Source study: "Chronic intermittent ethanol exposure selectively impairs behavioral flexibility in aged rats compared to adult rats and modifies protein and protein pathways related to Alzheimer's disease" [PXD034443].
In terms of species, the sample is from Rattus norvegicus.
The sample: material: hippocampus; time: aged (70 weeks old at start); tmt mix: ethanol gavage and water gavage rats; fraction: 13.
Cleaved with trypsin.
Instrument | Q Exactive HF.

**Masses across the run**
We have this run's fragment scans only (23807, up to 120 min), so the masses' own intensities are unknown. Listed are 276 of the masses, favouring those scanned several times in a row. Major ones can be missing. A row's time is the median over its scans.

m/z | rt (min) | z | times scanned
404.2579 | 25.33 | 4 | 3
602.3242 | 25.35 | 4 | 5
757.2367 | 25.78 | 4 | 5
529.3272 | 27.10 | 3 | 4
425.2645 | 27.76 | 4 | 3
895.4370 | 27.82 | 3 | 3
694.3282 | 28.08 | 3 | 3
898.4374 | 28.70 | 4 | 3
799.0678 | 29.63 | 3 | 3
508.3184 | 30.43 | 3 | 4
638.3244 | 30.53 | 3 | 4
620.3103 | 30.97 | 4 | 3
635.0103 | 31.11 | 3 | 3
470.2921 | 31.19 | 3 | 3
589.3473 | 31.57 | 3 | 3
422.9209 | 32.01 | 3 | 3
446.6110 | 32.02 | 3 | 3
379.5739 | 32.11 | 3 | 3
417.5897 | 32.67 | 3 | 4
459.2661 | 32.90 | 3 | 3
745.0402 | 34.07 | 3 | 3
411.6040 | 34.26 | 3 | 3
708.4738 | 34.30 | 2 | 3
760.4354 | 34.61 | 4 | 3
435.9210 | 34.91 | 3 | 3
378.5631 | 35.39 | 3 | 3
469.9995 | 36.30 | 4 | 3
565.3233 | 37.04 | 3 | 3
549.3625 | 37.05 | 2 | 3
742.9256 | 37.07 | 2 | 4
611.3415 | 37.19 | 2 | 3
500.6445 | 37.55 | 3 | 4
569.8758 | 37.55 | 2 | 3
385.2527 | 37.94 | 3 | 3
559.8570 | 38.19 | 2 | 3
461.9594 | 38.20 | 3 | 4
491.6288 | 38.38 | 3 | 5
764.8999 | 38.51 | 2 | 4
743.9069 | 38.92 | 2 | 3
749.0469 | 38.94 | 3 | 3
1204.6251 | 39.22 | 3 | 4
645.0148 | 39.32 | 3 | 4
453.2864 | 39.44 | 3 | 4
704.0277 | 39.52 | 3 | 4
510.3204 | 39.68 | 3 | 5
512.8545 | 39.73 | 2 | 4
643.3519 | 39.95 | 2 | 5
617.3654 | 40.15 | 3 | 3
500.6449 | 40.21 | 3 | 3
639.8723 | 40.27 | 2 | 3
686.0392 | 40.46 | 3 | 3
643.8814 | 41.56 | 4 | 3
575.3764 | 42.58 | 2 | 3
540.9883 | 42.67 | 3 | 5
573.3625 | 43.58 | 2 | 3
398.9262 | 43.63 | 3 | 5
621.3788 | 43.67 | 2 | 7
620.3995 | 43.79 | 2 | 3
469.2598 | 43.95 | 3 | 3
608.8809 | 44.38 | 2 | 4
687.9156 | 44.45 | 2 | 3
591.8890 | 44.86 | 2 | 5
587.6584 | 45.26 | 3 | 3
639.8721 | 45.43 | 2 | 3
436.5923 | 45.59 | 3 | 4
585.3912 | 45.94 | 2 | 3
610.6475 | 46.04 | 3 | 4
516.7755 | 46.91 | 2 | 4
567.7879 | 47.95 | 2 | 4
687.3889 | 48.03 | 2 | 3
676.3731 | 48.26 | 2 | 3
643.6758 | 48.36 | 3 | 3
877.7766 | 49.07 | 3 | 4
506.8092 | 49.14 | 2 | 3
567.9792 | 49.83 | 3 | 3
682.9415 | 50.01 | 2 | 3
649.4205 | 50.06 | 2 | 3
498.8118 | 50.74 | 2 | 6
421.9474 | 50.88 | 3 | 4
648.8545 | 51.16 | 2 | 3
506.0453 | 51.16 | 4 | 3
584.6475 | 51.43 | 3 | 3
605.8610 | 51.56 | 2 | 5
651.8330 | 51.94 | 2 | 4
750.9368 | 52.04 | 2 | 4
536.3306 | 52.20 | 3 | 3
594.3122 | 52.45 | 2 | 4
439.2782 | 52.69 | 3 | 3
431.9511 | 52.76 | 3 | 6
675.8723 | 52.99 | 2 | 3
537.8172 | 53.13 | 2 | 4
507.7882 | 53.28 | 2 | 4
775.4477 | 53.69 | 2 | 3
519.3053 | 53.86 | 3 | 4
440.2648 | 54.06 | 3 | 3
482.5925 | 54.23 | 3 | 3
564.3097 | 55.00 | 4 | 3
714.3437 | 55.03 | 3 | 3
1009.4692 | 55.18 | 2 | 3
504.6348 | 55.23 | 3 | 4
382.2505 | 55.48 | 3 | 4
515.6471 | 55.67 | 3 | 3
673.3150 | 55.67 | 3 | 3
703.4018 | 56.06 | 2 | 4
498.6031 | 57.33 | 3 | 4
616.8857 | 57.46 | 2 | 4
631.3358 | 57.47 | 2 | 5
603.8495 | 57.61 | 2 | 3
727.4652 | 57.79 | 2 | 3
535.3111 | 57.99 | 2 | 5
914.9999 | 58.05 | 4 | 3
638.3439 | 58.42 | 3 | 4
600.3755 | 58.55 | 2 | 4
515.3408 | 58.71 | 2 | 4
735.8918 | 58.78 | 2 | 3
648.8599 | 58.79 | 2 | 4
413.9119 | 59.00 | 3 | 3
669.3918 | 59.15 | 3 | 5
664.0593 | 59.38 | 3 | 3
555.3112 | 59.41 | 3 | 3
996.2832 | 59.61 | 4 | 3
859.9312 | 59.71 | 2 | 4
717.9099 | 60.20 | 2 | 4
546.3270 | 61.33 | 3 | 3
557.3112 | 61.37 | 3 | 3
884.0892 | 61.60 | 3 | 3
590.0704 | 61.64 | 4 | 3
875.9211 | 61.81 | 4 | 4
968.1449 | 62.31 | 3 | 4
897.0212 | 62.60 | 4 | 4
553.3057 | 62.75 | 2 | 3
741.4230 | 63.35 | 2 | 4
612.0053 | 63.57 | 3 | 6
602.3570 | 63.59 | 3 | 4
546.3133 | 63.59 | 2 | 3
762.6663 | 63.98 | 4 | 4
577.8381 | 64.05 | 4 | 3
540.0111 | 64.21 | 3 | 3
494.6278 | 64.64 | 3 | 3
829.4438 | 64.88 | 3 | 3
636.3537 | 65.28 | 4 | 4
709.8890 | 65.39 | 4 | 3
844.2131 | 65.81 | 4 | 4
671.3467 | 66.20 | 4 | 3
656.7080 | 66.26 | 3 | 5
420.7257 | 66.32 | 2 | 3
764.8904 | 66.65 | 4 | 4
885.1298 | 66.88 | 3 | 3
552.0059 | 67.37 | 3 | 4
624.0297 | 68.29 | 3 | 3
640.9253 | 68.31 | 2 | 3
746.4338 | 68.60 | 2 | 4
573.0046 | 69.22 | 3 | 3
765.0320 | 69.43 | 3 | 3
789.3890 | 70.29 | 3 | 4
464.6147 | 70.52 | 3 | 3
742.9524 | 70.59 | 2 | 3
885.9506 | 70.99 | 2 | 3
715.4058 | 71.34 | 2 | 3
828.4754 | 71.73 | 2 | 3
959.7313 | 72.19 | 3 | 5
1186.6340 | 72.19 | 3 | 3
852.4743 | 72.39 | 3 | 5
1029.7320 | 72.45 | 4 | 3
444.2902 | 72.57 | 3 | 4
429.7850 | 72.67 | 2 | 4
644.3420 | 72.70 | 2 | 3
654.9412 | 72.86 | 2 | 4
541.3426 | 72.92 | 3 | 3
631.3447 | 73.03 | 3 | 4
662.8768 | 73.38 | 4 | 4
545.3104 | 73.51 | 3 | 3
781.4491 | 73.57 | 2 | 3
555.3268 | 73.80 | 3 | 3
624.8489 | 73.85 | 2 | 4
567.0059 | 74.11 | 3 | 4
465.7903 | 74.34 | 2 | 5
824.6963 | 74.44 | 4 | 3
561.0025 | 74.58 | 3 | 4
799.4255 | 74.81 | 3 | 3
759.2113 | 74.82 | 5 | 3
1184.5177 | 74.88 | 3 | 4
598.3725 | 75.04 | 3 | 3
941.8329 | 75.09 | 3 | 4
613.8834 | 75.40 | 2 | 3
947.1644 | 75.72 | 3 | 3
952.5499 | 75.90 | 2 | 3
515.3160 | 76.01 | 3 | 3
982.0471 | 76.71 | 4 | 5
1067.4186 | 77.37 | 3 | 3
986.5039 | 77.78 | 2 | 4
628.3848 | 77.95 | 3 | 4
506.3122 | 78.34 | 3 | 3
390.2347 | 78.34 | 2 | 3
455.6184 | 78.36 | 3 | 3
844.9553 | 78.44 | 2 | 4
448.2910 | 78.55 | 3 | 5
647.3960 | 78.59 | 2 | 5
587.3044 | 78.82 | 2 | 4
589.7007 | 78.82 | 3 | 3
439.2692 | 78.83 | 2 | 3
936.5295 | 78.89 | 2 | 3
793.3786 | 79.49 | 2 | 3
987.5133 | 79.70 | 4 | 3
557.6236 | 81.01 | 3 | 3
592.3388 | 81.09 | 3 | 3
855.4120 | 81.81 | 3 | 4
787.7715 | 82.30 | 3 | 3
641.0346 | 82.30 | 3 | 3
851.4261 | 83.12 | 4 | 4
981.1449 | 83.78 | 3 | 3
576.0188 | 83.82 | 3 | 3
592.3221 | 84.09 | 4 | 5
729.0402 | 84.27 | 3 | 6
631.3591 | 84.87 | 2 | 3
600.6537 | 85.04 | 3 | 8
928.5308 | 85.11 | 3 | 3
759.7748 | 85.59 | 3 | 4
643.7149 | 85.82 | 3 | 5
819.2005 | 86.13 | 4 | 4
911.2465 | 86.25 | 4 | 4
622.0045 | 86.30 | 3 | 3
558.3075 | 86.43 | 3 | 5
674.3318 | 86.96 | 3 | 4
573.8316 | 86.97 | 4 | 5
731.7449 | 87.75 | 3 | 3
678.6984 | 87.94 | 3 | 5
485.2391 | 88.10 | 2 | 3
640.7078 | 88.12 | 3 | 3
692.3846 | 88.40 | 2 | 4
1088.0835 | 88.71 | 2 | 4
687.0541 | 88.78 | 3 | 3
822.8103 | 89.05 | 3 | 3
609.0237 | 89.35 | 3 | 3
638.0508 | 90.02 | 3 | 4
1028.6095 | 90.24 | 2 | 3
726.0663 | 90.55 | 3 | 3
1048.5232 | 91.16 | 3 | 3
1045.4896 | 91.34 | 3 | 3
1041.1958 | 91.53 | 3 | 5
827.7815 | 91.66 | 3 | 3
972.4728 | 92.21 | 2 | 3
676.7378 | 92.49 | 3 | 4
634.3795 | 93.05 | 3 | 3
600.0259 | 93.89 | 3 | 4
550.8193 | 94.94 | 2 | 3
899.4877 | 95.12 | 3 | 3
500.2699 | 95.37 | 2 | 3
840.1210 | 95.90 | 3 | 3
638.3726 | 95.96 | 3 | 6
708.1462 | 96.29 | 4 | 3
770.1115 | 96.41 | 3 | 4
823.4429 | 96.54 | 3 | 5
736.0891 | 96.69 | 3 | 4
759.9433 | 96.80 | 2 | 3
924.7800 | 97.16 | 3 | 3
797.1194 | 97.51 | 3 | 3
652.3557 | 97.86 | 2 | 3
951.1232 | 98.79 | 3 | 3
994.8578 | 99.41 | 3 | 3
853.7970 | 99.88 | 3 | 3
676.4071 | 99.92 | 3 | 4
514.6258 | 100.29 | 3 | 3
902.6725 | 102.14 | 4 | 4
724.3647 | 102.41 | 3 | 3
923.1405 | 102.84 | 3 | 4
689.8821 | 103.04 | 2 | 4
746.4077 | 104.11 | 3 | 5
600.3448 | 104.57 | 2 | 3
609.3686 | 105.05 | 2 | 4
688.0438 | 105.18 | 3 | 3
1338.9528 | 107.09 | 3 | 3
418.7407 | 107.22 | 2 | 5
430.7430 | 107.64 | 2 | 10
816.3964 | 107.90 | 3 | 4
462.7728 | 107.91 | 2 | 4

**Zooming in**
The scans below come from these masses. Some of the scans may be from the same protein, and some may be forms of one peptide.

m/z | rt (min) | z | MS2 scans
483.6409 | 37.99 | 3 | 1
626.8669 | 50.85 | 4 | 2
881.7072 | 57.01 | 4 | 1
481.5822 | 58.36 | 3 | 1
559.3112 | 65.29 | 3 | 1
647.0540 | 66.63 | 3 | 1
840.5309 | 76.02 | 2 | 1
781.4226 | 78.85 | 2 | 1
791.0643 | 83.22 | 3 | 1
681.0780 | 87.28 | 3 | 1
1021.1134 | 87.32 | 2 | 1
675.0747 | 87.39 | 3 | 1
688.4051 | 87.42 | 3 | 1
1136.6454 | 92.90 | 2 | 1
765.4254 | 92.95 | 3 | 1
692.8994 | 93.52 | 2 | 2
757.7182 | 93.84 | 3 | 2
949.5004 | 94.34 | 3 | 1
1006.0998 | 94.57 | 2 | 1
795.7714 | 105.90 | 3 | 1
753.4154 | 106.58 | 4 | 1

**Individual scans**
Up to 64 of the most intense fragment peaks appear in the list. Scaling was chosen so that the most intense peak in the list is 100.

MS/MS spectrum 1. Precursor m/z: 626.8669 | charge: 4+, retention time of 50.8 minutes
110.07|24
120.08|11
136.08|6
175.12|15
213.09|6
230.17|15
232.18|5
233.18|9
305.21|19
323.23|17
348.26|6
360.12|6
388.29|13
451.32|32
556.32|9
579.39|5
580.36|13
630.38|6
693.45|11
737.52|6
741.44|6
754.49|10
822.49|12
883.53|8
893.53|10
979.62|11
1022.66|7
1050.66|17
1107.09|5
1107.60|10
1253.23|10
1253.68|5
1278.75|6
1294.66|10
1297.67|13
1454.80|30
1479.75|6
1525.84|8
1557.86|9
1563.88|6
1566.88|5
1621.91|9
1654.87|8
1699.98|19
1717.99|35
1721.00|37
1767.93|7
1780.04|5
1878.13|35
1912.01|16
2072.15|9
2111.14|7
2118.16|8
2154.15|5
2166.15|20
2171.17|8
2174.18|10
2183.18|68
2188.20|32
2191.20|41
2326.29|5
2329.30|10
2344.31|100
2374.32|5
Peak annotations:
120.08	immonium F
305.21	whole tag
451.32	y1
737.52	b1
754.49	y3
883.53	y4
979.62	b3
1022.66	a4
1050.66	b4
1278.75	b6
1454.80	y9
1525.84	y10
1767.93	y12
Plausible peptides:
#1 (tmtpro)-K(tmtpro)QNAPMTLEEFRK(tmtpro)	99%

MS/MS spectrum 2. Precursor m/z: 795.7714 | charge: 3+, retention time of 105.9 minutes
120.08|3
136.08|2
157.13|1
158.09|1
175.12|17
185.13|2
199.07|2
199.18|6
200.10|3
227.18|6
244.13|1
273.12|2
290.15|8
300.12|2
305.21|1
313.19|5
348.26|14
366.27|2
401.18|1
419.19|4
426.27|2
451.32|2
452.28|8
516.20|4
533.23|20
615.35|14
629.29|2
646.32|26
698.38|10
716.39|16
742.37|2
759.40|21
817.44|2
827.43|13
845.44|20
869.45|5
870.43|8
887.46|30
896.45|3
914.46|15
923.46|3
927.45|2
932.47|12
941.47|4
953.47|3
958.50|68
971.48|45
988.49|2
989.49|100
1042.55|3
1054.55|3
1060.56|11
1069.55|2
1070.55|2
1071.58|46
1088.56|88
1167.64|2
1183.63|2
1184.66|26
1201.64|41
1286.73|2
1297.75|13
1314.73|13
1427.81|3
Peak annotations:
120.08	immonium F
136.08	immonium Y
157.13	internal-LA-CO
158.09	y1-NH3
175.12	y1
185.13	internal-LA
199.18	internal-LL-CO
200.10	internal-AQ
227.18	internal-LL
244.13	internal-SGV
273.12	y2-NH3
290.15	y2
305.21	whole tag
313.19	internal-LAQ
401.18	y3-H2O
419.19	y3
426.27	internal-LLAQ
452.28	b1
516.20	y4-NH3
533.23	y4
615.35	b2
629.29	y5-NH3
646.32	y5
698.38	b3-H2O
716.39	b3
742.37	y6-NH3
759.40	y6
817.44	a4
827.43	b4-H2O
845.44	b4
869.45	y7-H2O
870.43	y7-NH3
887.46	y7
914.46	b5-H2O
932.47	b5
941.47	y8-NH3
958.50	y8
971.48	b6-H2O
989.49	b6
1054.55	y9-NH3
1060.56	a7
1070.55	b7-H2O
1071.58	y9
1088.56	b7
1167.64	y10-NH3
1183.63	b8-H2O
1184.66	y10
1201.64	b8
1286.73	a9
1297.75	y11
1314.73	b9
1427.81	b10
Plausible peptides:
#1 (tmtpro)-FYTESGVLLLAQLLNEDR	99%

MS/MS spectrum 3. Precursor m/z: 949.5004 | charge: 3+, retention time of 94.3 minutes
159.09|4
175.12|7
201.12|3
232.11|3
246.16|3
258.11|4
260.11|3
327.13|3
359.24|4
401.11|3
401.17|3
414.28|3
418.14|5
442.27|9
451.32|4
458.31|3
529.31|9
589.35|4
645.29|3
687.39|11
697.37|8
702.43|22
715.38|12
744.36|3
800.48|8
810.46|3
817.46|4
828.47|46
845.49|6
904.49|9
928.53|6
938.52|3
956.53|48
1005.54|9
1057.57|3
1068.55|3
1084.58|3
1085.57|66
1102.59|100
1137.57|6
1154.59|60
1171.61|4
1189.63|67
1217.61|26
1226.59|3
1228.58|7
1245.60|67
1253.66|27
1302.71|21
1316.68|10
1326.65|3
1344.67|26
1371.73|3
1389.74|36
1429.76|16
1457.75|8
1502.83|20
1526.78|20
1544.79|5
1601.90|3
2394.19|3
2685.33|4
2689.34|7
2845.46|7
Peak annotations:
159.09	immonium W
175.12	y1
201.12	internal-LS
232.11	internal-C(cam)V-CO
246.16	y2
258.11	internal-QE
260.11	internal-C(cam)V
359.24	y3
401.17	internal-PTSD
414.28	a1
418.14	internal-QEC(cam)
442.27	b1
458.31	y4
529.31	b2
589.35	y5
645.29	internal-PTSDLM
687.39	a3
697.37	b3-H2O
702.43	y6
715.38	b3
800.48	a4
810.46	b4-H2O
817.46	y7
828.47	b4
904.49	y8
928.53	a5
938.52	b5-H2O
956.53	b5
1005.54	y9
1068.55	b6-NH3
1084.58	y10-H2O
1085.57	b6
1102.59	y10
1171.61	y11-H2O
1189.63	y11
1217.61	a7
1228.58	b7-NH3
1245.60	b7
1302.71	y12
1316.68	a8
1326.65	b8-H2O
1344.67	b8
1371.73	y13-H2O
1389.74	y13
1429.76	a9
1457.75	b9
1502.83	y14
1526.78	b10-H2O
1544.79	b10
1601.90	y15
Plausible peptides:
#1 (tmtpro)-HSWLQEC(cam)VLSLSPTSDLMVIAR	99%

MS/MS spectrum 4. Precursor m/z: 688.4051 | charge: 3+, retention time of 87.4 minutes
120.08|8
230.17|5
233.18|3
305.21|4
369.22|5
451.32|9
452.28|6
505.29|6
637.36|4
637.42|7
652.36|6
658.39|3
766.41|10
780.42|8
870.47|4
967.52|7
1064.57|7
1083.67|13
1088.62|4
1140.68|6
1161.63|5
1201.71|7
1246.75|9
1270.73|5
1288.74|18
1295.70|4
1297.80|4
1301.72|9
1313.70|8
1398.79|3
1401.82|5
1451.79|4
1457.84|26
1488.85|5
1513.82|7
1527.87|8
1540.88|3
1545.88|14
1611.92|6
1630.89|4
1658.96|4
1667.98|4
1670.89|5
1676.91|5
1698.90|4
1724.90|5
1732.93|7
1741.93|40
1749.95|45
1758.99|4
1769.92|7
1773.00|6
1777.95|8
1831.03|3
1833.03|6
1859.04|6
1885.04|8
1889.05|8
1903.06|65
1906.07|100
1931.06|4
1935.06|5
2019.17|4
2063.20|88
Peak annotations: no ion series assigned
Plausible peptides: not identified

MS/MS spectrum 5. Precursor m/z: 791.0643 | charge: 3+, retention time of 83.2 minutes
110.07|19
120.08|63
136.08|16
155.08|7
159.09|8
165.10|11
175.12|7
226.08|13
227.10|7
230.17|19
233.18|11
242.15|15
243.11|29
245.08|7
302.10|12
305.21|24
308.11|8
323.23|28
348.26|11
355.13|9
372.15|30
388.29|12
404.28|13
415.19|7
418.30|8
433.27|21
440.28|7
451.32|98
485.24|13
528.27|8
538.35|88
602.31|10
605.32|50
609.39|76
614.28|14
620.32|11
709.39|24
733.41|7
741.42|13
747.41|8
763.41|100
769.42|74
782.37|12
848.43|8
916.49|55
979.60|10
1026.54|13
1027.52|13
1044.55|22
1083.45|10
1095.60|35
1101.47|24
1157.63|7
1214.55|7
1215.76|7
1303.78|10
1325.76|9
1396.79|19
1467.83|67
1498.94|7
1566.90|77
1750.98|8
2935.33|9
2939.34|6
Peak annotations:
120.08	immonium F
226.08	b2-NH3
242.15	internal-LQ
243.11	b2
245.08	internal-DE
302.10	internal-DEG
305.21	whole tag
308.11	internal-FC(cam)
355.13	b3-NH3
372.15	b3
415.19	internal-DEGL
451.32	y1
485.24	b4
538.35	y2
609.39	y3
614.28	b5
769.42	y4
782.37	b7-H2O
916.49	y5
1026.54	y6-H2O
1027.52	y6-NH3
1044.55	y6
1083.45	b10-H2O
1101.47	b10
1157.63	y7
1214.55	b11
Plausible peptides:
#1 NQELESVDEGLLQFC(cam)ASK(tmtpro)	99%

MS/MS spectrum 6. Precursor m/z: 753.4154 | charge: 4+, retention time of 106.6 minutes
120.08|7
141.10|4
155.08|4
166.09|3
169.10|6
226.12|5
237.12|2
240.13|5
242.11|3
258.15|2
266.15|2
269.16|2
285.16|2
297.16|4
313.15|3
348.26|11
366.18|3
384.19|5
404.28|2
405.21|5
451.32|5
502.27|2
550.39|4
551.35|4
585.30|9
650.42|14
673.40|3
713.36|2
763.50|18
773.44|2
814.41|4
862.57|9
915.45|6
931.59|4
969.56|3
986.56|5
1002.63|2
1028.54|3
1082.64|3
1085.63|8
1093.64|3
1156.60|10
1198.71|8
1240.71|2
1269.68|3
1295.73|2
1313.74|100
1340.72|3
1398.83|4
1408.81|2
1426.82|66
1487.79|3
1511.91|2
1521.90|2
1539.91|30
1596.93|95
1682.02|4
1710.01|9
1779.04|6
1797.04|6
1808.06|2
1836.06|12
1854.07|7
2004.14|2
Peak annotations:
120.08	immonium F
404.28	b1
551.35	b2
585.30	y5
650.42	b3
713.36	y6
763.50	b4
814.41	y7
862.57	b5
915.45	y8
1028.54	y9
1093.64	b7
1156.60	y11
1240.71	b8
1269.68	y12
1340.72	y13
1487.79	y14
Plausible peptides:
#1 (tmtpro)-VFVLVC(cam)AFPSVFAIGALTTQPESPR	99%

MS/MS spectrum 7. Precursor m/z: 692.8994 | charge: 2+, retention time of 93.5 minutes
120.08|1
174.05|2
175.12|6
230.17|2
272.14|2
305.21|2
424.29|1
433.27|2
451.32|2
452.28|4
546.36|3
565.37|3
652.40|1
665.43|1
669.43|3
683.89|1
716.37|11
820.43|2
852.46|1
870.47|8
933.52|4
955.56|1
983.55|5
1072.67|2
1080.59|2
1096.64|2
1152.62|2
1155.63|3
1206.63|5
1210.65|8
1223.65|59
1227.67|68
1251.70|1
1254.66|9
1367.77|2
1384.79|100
Peak annotations:
120.08	immonium F
175.12	y1
272.14	y2-NH3
305.21	whole tag
424.29	a1
452.28	b1
565.37	b2
652.40	b3
683.89	parent-H2O 2+
716.37	y5-NH3
820.43	y6
852.46	b4-H2O
870.47	b4
933.52	y7
955.56	a5
983.55	b5
1096.64	b6
1384.79	parent
Plausible peptides:
#1 (tmtpro)-FLSW(diox)ILNR	90%

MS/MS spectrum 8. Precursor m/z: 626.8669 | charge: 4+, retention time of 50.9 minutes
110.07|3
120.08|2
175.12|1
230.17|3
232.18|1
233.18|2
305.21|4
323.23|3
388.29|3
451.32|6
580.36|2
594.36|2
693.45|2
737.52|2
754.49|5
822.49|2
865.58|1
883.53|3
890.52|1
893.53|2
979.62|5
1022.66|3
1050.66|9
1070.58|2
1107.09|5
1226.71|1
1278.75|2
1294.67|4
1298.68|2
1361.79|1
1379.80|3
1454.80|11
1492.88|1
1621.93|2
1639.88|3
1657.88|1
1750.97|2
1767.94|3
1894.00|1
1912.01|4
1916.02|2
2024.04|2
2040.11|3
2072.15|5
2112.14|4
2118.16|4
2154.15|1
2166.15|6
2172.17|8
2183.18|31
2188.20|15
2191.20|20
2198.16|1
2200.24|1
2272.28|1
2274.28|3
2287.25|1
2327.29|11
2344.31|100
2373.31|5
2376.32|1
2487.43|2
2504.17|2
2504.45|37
The same precursor as scan 1 and at about the same time. The peaks in common include that scan's b3, b4, b6, y1, y3, y4, y9 and y12.
Peak annotations:
120.08	immonium F
305.21	whole tag
451.32	y1
737.52	b1
754.49	y3
865.58	b2
883.53	y4
979.62	b3
1022.66	a4
1050.66	b4
1226.71	y7
1278.75	b6
1361.79	b7-H2O
1379.80	b7
1454.80	y9
1492.88	b8
1621.93	b9
1639.88	y11
1750.97	b10
1767.94	y12
2504.45	parent
Plausible peptides:
#1 (tmtpro)-K(tmtpro)QNAPMTLEEFRK(tmtpro)	99%

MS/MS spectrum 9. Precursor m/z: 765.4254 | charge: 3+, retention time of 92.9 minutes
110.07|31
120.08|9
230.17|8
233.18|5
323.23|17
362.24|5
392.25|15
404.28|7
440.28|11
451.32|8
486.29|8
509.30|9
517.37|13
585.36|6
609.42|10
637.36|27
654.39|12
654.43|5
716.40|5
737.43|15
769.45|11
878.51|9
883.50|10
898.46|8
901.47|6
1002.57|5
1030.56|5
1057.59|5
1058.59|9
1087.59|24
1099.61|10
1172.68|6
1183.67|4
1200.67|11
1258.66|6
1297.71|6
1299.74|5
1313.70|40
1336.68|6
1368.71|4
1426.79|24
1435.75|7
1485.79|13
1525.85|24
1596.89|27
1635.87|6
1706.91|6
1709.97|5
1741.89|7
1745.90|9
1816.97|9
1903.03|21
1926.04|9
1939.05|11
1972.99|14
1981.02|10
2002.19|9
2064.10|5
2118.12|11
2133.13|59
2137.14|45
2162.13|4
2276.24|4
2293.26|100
Peak annotations:
120.08	immonium F
392.25	b1
451.32	y1
1258.66	b9
1336.68	y8
1435.75	y9
1485.79	b11
1635.87	y11
1706.91	y12
1903.03	y14
Plausible peptides:
#1 (tmtpro)-SPVASIVYDLNPNFK(tmtpro), carrying a sodium ion in place of a proton (+21.982 Da) at an undetermined site	40%
#2 something unlisted	60%

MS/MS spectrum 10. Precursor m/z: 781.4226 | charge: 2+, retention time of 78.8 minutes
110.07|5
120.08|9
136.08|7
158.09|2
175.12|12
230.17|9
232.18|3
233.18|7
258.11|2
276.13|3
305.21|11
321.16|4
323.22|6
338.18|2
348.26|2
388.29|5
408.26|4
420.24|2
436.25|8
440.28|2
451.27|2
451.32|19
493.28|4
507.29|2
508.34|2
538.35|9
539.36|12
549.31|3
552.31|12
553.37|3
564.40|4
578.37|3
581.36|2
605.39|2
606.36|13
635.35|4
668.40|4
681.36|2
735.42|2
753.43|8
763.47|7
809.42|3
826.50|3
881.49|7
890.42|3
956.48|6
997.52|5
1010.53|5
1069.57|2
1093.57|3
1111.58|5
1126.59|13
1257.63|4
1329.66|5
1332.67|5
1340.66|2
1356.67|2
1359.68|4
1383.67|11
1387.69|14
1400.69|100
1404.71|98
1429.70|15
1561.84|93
Peak annotations:
120.08	immonium F
136.08	immonium Y
158.09	y1-NH3
175.12	y1
305.21	whole tag
321.16	y2-NH3
338.18	y2
408.26	a1
436.25	b1
451.27	y3
493.28	b2
552.31	y4
578.37	a3
606.36	b3
681.36	y5
735.42	b4-H2O
753.43	b4
809.42	y6
881.49	b5
956.48	y7
1010.53	b6
1069.57	y8
1093.57	b7-H2O
1111.58	b7
1126.59	y9
1561.84	parent
Plausible peptides:
#1 (tmtpro)-MGIFQETLYR	99%

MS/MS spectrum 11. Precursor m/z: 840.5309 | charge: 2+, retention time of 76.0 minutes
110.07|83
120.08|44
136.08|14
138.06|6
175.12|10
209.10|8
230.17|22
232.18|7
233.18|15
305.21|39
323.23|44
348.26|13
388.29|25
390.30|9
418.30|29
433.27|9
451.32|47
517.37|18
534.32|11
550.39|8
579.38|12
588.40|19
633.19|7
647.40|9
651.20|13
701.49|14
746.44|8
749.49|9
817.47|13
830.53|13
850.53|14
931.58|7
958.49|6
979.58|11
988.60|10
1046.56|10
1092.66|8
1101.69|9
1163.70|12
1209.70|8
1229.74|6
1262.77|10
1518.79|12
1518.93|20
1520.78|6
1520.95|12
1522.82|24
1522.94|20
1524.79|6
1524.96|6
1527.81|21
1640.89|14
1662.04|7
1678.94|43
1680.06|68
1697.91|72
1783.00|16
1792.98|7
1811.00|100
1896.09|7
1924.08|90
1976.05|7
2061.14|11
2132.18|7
Peak annotations:
305.21	whole tag
390.30	a1
418.30	b1
451.32	y1
517.37	b2
579.38	y2
588.40	b3
701.49	b4
749.49	y4
830.53	b5
850.53	y5
931.58	b6
979.58	y6
988.60	b7
1092.66	y7
1101.69	b8
1163.70	y8
1229.74	b9
1262.77	y9
1680.06	parent
Plausible peptides:
#1 (tmtpro)-LVALETGIQK(tmtpro)	99%

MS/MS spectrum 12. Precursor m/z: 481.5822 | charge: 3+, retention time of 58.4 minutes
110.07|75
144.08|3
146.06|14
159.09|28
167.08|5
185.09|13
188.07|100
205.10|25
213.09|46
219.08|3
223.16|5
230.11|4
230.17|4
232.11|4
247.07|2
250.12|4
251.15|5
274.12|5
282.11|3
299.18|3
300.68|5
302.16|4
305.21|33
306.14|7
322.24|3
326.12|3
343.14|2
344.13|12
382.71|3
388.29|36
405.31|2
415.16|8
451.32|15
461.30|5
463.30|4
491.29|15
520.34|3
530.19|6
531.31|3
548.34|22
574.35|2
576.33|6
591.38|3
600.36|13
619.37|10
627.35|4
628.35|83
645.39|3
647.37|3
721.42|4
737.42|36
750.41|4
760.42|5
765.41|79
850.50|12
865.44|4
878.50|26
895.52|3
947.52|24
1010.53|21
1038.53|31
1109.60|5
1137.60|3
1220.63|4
Peak annotations:
110.07	immonium H
159.09	immonium W
205.10	y1
223.16	internal-HI-CO
251.15	internal-HI
274.12	internal-IC(cam)
305.21	whole tag
306.14	y2
463.30	a1
491.29	b1
600.36	a2
628.35	b2
737.42	a3
765.41	b3
850.50	a4
878.50	b4
1010.53	a5
1038.53	b5
1109.60	a6
1137.60	b6
1220.63	b7-H2O
Plausible peptides:
#1 (tmtpro)-WHHIC(cam)VTW	99%

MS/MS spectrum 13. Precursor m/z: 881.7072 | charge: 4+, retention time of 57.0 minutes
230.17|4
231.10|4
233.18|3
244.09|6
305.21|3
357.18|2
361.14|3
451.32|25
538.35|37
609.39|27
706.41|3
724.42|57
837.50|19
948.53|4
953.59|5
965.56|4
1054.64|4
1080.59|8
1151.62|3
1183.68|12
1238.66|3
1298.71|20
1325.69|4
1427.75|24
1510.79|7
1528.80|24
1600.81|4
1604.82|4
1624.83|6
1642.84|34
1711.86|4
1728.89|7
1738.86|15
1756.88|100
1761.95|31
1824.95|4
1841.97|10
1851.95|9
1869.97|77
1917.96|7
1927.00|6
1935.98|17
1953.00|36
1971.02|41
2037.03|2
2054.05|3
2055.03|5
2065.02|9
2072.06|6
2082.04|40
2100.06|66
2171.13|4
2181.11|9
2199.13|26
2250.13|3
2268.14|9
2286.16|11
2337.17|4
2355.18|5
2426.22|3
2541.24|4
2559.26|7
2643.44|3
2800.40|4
Peak annotations:
231.10	internal-TE
244.09	internal-DQ
305.21	whole tag
357.18	internal-DQL
361.14	internal-SSAD
451.32	y1
538.35	y2
609.39	y3
706.41	y4-H2O
724.42	y4
837.50	y5
948.53	y6-NH3
953.59	b3
965.56	y6
1054.64	b4
1080.59	y7
1151.62	y8
1183.68	b5
1238.66	y9
1298.71	b6
1325.69	y10
1427.75	b7
1510.79	b8-H2O
1528.80	b8
1624.83	b9-H2O
1642.84	b9
1728.89	a10
1738.86	b10-H2O
1756.88	b10
1841.97	a11
1851.95	b11-H2O
1869.97	b11
1953.00	b12-H2O
1971.02	b12
2072.06	a13
2082.04	b13-H2O
2100.06	b13
2171.13	a14
2181.11	b14-H2O
2199.13	b14
2268.14	b15-H2O
2286.16	b15
2355.18	b16-H2O
2426.22	b17-H2O
2541.24	b18-H2O
2559.26	b18
2800.40	b20
Plausible peptides:
#1 (tmtpro)-SEK(tmtpro)TEDETNNLTEVSSADQLDASK(tmtpro)	99%

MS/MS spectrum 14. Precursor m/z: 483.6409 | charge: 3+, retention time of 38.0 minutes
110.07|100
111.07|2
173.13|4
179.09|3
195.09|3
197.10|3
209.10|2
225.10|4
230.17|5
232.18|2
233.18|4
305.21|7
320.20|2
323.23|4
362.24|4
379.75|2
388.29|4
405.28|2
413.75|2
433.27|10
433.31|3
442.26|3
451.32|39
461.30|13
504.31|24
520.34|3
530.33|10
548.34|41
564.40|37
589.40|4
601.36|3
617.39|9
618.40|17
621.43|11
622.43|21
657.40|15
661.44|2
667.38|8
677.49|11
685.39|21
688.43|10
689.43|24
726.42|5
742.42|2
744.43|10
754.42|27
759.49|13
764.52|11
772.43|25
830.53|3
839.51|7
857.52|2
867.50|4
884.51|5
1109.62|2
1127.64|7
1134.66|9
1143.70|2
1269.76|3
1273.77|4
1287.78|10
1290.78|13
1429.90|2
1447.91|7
Peak annotations:
110.07	immonium H
197.10	internal-SH-CO
225.10	internal-SH
305.21	whole tag
362.24	b1
433.31	a2
451.32	y1
461.30	b2
520.34	a3
530.33	b3-H2O
548.34	b3
564.40	y2
657.40	a4
667.38	b4-H2O
677.49	y3
685.39	b4
744.43	a5
754.42	b5-H2O
764.52	y4
772.43	b5
867.50	b6-H2O
Plausible peptides:
#1 (tmtpro)-GVSHSILK(tmtpro)	99%

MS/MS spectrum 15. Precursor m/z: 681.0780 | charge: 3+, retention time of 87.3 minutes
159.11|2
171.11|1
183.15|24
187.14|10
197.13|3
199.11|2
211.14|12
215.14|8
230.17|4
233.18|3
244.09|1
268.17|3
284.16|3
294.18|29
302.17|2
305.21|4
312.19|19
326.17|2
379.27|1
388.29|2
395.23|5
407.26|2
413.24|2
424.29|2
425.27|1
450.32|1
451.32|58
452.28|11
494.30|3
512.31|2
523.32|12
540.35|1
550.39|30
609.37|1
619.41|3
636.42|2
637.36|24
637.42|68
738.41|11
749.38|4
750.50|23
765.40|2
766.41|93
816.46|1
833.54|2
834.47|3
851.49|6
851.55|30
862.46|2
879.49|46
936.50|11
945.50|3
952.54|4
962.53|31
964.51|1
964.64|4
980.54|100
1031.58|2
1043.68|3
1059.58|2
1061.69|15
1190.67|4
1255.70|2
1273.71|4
Peak annotations:
171.11	internal-TP-CO
183.15	internal-PI-CO
187.14	internal-IT-CO
197.13	internal-IT-H2O
199.11	internal-TP
211.14	internal-PI
215.14	internal-IT
244.09	internal-NE
284.16	internal-TIS-H2O
294.18	internal-ITP-H2O
302.17	internal-TIS
305.21	whole tag
312.19	internal-ITP
413.24	internal-TPIT
424.29	a1
425.27	internal-ITPI
451.32	y1
452.28	b1
512.31	internal-PITIS
523.32	b2
550.39	y2
609.37	a3
619.41	y3-H2O
637.36	b3
637.42	y3
738.41	a4
749.38	b4-NH3
750.50	y4
766.41	b4
833.54	y5-H2O
851.49	a5
851.55	y5
862.46	b5-NH3
879.49	b5
952.54	a6
962.53	b6-H2O
964.64	y6
980.54	b6
1043.68	y7-H2O
1059.58	b7-H2O
1061.69	y7
1190.67	b8
1273.71	b9-H2O
Plausible peptides:
#1 (tmtpro)-FANEITPITISVK(tmtpro)	99%

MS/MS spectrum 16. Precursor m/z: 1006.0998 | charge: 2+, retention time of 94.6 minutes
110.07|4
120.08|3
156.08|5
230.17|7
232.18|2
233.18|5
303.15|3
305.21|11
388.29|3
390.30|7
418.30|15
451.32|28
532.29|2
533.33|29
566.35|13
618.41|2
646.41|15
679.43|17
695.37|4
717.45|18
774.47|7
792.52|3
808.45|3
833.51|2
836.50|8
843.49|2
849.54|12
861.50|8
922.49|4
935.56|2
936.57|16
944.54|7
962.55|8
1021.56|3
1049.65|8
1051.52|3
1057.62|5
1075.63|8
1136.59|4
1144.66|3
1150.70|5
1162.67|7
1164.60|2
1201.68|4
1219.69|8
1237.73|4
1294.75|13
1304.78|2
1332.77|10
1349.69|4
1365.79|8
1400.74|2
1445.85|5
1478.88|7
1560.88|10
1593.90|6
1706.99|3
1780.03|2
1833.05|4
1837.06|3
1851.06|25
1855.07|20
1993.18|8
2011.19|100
Peak annotations:
305.21	whole tag
390.30	a1
418.30	b1
451.32	y1
533.33	b2
566.35	y2
618.41	a3
646.41	b3
679.43	y3
717.45	b4
774.47	b5
792.52	y4
833.51	a6
843.49	b6-H2O
849.54	y5
861.50	b6
936.57	y6
944.54	b7-H2O
962.55	b7
1049.65	y7
1057.62	b8-H2O
1075.63	b8
1144.66	b9-H2O
1150.70	y8
1162.67	b9
1201.68	b10-H2O
1219.69	b10
1237.73	y9
1294.75	y10
1304.78	a11
1332.77	b11
1365.79	y11
1445.85	b12
1478.88	y12
1560.88	b13
1593.90	y13
2011.19	parent
Plausible peptides:
#1 (tmtpro)-IDLAGSTLSGILDK(tmtpro)	99%

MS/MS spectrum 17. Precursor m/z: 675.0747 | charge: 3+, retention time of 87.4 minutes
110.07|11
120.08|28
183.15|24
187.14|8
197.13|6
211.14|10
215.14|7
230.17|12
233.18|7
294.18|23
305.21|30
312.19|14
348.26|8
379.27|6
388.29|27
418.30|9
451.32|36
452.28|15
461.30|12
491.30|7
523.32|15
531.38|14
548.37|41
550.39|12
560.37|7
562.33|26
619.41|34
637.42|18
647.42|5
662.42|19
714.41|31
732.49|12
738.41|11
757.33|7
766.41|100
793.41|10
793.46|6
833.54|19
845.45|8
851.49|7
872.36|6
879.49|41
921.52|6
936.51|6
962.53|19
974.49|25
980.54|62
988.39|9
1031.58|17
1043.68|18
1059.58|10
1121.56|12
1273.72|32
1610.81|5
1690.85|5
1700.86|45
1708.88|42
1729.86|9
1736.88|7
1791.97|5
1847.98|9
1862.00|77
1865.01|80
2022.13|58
Compared with scan 15, the neutral mass is about 18.01 Da lighter. Shared peaks include that scan's b1, b2, b4, b5, b6, y1 and y2. Moved by the same mass: that scan's y3 to 619.41, y4 to 732.49, y5 to 833.54, y7 to 1043.68.
Peak annotations:
120.08	immonium F
294.18	internal-ITP-H2O
305.21	whole tag
312.19	internal-ITP
451.32	y1
452.28	b1
523.32	b2
550.39	y2
619.41	y3
732.49	y4
738.41	a4
766.41	b4
833.54	y5
851.49	a5
879.49	b5
962.53	b6-H2O
980.54	b6
1043.68	y7
1059.58	b7-H2O
1273.72	b9-H2O
Plausible peptides:
#1 (tmtpro)-FANEITPITIS(-h2o)VK(tmtpro)	60%
#2 (tmtpro)-FANEITPIT(-h2o)ISVK(tmtpro)	20%
#3 something unlisted	20%
The fragments leave the site open.

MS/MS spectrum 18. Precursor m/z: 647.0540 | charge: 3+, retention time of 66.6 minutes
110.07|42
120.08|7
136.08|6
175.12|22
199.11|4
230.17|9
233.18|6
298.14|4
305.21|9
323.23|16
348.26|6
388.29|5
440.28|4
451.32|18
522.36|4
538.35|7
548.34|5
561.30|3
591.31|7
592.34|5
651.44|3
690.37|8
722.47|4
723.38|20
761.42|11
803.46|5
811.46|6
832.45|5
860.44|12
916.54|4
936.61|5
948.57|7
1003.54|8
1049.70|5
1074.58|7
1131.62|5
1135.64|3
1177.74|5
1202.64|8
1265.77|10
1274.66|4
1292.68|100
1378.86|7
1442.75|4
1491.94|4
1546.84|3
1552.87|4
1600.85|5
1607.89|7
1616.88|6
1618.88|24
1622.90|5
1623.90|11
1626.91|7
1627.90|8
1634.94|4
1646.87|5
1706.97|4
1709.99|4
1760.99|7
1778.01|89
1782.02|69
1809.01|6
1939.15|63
Peak annotations:
175.12	y1
305.21	whole tag
561.30	y5
761.42	y7
936.61	b3
1003.54	y9
1049.70	b4
1074.58	y10
1202.64	y11
1265.77	b6
1378.86	b7
1491.94	b8
1939.15	parent
Plausible peptides:
#1 (tmtpro)-K(tmtpro)QALESILASDR	90%

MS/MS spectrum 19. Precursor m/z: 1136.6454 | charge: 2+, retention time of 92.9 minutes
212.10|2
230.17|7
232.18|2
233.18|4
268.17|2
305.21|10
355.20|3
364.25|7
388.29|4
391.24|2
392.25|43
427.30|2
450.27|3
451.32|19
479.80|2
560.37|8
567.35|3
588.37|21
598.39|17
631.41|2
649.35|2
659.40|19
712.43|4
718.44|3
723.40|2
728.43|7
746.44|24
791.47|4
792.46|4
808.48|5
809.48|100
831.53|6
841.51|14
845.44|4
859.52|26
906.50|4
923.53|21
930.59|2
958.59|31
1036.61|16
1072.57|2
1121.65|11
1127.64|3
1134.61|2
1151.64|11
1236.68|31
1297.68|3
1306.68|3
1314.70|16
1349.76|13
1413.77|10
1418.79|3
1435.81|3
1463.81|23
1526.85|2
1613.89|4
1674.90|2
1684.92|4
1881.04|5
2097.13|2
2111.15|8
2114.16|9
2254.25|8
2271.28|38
Peak annotations:
212.10	internal-NP
268.17	internal-PVA
305.21	whole tag
355.20	internal-PVAS
364.25	a1
392.25	b1
451.32	y1
560.37	a3
567.35	internal-PVASIV
588.37	b3
598.39	y2
631.41	a4
659.40	b4
712.43	y3
718.44	a5
728.43	b5-H2O
746.44	b5
791.47	y4-H2O
792.46	y4-NH3
809.48	y4
831.53	a6
841.51	b6-H2O
859.52	b6
906.50	y5-NH3
923.53	y5
930.59	a7
958.59	b7
1036.61	y6
1121.65	b8
1127.64	parent-H2O 2+
1134.61	y7-NH3
1151.64	y7
1236.68	b9
1297.68	y8-NH3
1314.70	y8
1349.76	b10
1413.77	y9
1435.81	a11
1463.81	b11
1526.85	y10
1613.89	y11
1674.90	b13
1684.92	y12
1881.04	y14
Plausible peptides:
#1 (tmtpro)-SPVASIVYDLNPNFK(tmtpro)	99%

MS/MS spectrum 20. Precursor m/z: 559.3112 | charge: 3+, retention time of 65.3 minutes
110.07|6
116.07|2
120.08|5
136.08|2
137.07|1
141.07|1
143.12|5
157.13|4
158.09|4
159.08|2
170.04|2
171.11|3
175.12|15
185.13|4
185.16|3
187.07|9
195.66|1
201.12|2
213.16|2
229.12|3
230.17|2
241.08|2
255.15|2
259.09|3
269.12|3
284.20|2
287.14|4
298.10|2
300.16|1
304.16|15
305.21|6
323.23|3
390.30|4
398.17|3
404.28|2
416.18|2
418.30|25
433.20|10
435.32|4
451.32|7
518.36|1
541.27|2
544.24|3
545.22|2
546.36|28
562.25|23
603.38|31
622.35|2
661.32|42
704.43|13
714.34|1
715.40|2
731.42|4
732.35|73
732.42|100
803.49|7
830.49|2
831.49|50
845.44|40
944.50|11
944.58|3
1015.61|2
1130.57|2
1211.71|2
Peak annotations:
143.12	internal-AV-CO
157.13	internal-LA-CO
158.09	y1-NH3
159.08	internal-GE-CO
171.11	internal-AV
175.12	y1
185.13	internal-LA
185.16	internal-VL-CO
187.07	internal-GE
201.12	internal-EV-CO
213.16	internal-VL
229.12	internal-EV
241.08	internal-EE-H2O
259.09	internal-EE
284.20	internal-VLA
287.14	y2-NH3
300.16	internal-AVE
304.16	y2
305.21	whole tag
390.30	a1
416.18	y3-NH3
418.30	b1
433.20	y3
518.36	a2
544.24	y4-H2O
545.22	y4-NH3
546.36	b2
562.25	y4
603.38	b3
661.32	y5
704.43	a4
714.34	y6-H2O
715.40	b4-NH3
732.35	y6
732.42	b4
803.49	a5
831.49	b5
845.44	y7
944.50	y8
944.58	b6
1015.61	b7
1130.57	y10
Plausible peptides:
#1 (tmtpro)-LQGEVLAVEEER	99%

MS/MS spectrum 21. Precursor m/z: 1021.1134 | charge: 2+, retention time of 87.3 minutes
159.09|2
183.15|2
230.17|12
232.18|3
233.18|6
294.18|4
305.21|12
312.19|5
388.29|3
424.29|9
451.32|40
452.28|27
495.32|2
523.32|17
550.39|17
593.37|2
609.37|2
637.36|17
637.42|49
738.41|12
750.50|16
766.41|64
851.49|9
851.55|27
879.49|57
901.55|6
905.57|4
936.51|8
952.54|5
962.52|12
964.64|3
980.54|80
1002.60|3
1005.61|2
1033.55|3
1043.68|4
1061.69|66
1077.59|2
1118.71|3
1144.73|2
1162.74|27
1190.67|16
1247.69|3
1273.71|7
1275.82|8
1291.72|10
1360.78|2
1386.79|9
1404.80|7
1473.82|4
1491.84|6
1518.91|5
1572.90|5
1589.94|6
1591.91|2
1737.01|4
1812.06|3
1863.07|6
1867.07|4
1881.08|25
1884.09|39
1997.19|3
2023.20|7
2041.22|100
Same neutral mass as scan 15, in a different charge state and at about the same time. The peaks in common include scan 15's b8, y1, y2, y3, y4, y5, y6 and y7.
Peak annotations:
294.18	internal-ITP-H2O
305.21	whole tag
312.19	internal-ITP
424.29	a1
451.32	y1
452.28	b1
495.32	a2
523.32	b2
550.39	y2
609.37	a3
637.36	b3
637.42	y3
738.41	a4
750.50	y4
766.41	b4
851.49	a5
851.55	y5
879.49	b5
952.54	a6
962.52	b6-H2O
964.64	y6
980.54	b6
1043.68	y7-H2O
1061.69	y7
1077.59	b7
1144.73	y8-H2O
1162.74	y8
1190.67	b8
1273.71	b9-H2O
1275.82	y9
1291.72	b9
1386.79	b10-H2O
1404.80	b10
1473.82	b11-H2O
1491.84	b11
1518.91	y11
1572.90	b12-H2O
1589.94	y12
2041.22	parent
Plausible peptides:
#1 (tmtpro)-FANEITPITISVK(tmtpro)	99%

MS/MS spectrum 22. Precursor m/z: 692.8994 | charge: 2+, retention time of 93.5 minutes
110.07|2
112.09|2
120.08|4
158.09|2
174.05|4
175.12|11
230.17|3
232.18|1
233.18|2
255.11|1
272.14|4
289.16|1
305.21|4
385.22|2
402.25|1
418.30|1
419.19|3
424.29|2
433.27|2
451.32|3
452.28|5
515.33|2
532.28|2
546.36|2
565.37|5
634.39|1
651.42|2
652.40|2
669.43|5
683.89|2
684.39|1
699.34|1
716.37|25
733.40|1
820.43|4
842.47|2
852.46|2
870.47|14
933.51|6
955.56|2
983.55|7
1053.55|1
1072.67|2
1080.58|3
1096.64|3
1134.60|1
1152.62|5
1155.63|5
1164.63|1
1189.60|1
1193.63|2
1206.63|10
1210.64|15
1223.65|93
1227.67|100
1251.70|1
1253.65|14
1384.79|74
The same precursor as scan 7 and at about the same time. Recurring here: that scan's b2, b3, b4, b5, b6, y1, y6 and y7.
Peak annotations:
112.09	immonium R-NH3
120.08	immonium F
158.09	y1-NH3
175.12	y1
272.14	y2-NH3
289.16	y2
305.21	whole tag
385.22	y3-NH3
402.25	y3
419.19	internal-LSW(diox)
424.29	a1
452.28	b1
515.33	y4
532.28	internal-LSW(diox)I
565.37	b2
634.39	b3-H2O
652.40	b3
683.89	parent-H2O 2+
684.39	parent-NH3 2+
716.37	y5-NH3
733.40	y5
820.43	y6
842.47	a4
852.46	b4-H2O
870.47	b4
933.51	y7
955.56	a5
983.55	b5
1096.64	b6
1384.79	parent
Plausible peptides:
#1 (tmtpro)-FLSW(diox)ILNR	90%

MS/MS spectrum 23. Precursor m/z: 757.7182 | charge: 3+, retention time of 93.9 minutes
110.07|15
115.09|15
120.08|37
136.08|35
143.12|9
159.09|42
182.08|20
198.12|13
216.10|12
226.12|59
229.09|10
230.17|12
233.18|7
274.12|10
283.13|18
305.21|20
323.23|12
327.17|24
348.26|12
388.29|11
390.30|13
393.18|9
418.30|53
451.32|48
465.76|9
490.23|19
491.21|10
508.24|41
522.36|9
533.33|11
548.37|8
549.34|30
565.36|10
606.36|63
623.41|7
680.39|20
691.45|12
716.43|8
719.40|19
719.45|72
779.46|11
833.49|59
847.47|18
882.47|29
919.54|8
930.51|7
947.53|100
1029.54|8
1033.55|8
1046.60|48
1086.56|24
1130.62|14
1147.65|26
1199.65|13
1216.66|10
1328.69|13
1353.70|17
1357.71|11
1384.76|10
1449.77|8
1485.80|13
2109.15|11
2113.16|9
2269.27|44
Peak annotations:
136.08	immonium Y
159.09	immonium W
182.08	y1
198.12	internal-QP-CO
216.10	internal-SQ
226.12	internal-QP
229.09	internal-NN
274.12	internal-SW
283.13	y2
305.21	whole tag
327.17	internal-PQT
390.30	a1
393.18	y3-H2O
418.30	b1
490.23	y4-H2O
491.21	y4-NH3
508.24	y4
549.34	b2
606.36	b3
691.45	a4
719.45	b4
833.49	b5
919.54	a6
930.51	b6-NH3
947.53	b6
1046.60	b7
1130.62	b8-NH3
1147.65	b8
1216.66	b9-H2O
1449.77	b11
Plausible peptides:
#1 (tmtpro)-IMGLNNVTSQSWQPQTY	99%

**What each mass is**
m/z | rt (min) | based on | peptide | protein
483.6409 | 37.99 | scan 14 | (tmtpro)-GVSHSILK(tmtpro) | Uqcrc2
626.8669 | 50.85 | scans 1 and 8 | (tmtpro)-K(tmtpro)QNAPMTLEEFRK(tmtpro) | Gbf1
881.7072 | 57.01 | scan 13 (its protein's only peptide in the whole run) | (tmtpro)-SEK(tmtpro)TEDETNNLTEVSSADQLDASK(tmtpro) | Wdr44 (rests on one peptide)
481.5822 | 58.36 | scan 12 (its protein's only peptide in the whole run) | (tmtpro)-WHHIC(cam)VTW | Nptx1 (rests on one peptide)
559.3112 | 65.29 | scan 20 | (tmtpro)-LQGEVLAVEEER | Phldb1
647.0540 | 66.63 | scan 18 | (tmtpro)-K(tmtpro)QALESILASDR | Rab3gap2
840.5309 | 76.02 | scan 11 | (tmtpro)-LVALETGIQK(tmtpro) | Phldb1
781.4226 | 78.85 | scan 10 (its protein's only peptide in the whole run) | (tmtpro)-MGIFQETLYR | Slc35b4 (rests on one peptide)
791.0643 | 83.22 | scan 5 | NQELESVDEGLLQFC(cam)ASK(tmtpro) | Rab3gap2
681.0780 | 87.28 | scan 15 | (tmtpro)-FANEITPITISVK(tmtpro) | Acat1
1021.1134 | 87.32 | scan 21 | (tmtpro)-FANEITPITISVK(tmtpro) | Acat1
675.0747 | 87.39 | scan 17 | (tmtpro)-FANEITPITIS(-h2o)VK(tmtpro) (uncertain) | Acat1, if the peptide is right
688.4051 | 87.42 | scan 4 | unknown | -
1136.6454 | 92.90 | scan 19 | (tmtpro)-SPVASIVYDLNPNFK(tmtpro) | Nars1
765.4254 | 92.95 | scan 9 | (tmtpro)-SPVASIVYDLNPNFK(tmtpro) + a sodium ion in place of a proton (+21.982 Da) (site open) (only a guess) | Nars1, if the peptide is right
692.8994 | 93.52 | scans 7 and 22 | (tmtpro)-FLSW(diox)ILNR | Nars1
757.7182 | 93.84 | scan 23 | (tmtpro)-IMGLNNVTSQSWQPQTY | Rab3gap2
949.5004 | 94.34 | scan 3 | (tmtpro)-HSWLQEC(cam)VLSLSPTSDLMVIAR | Rab3gap2
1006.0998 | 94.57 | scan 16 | (tmtpro)-IDLAGSTLSGILDK(tmtpro) | Sh3kbp1
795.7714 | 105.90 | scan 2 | (tmtpro)-FYTESGVLLLAQLLNEDR | a variant or close relative of Rab3gap2
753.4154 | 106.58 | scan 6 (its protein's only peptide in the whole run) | (tmtpro)-VFVLVC(cam)AFPSVFAIGALTTQPESPR | Sv2a (rests on one peptide)

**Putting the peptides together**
- Scans 2, 3, 5, 18 and 23: 5 peptides of Rab3 GTPase-activating protein non-catalytic subunit (Rab3gap2, Q5U1Z0) or of its close relatives.
- Scans 7, 19 and 22: 2 peptides of Asparagine--tRNA ligase, cytoplasmic (Nars1, F1LPV0). These scans cover residues 379-393 and 534-541 of its 559 residues. Scan 9 may belong here too.
- Scans 11 and 20: 2 peptides of Pleckstrin homology-like domain, family B, member 1 (Phldb1, A0ABK0LXJ5). These scans cover residues 828-839 and 899-908 of its 1548 residues.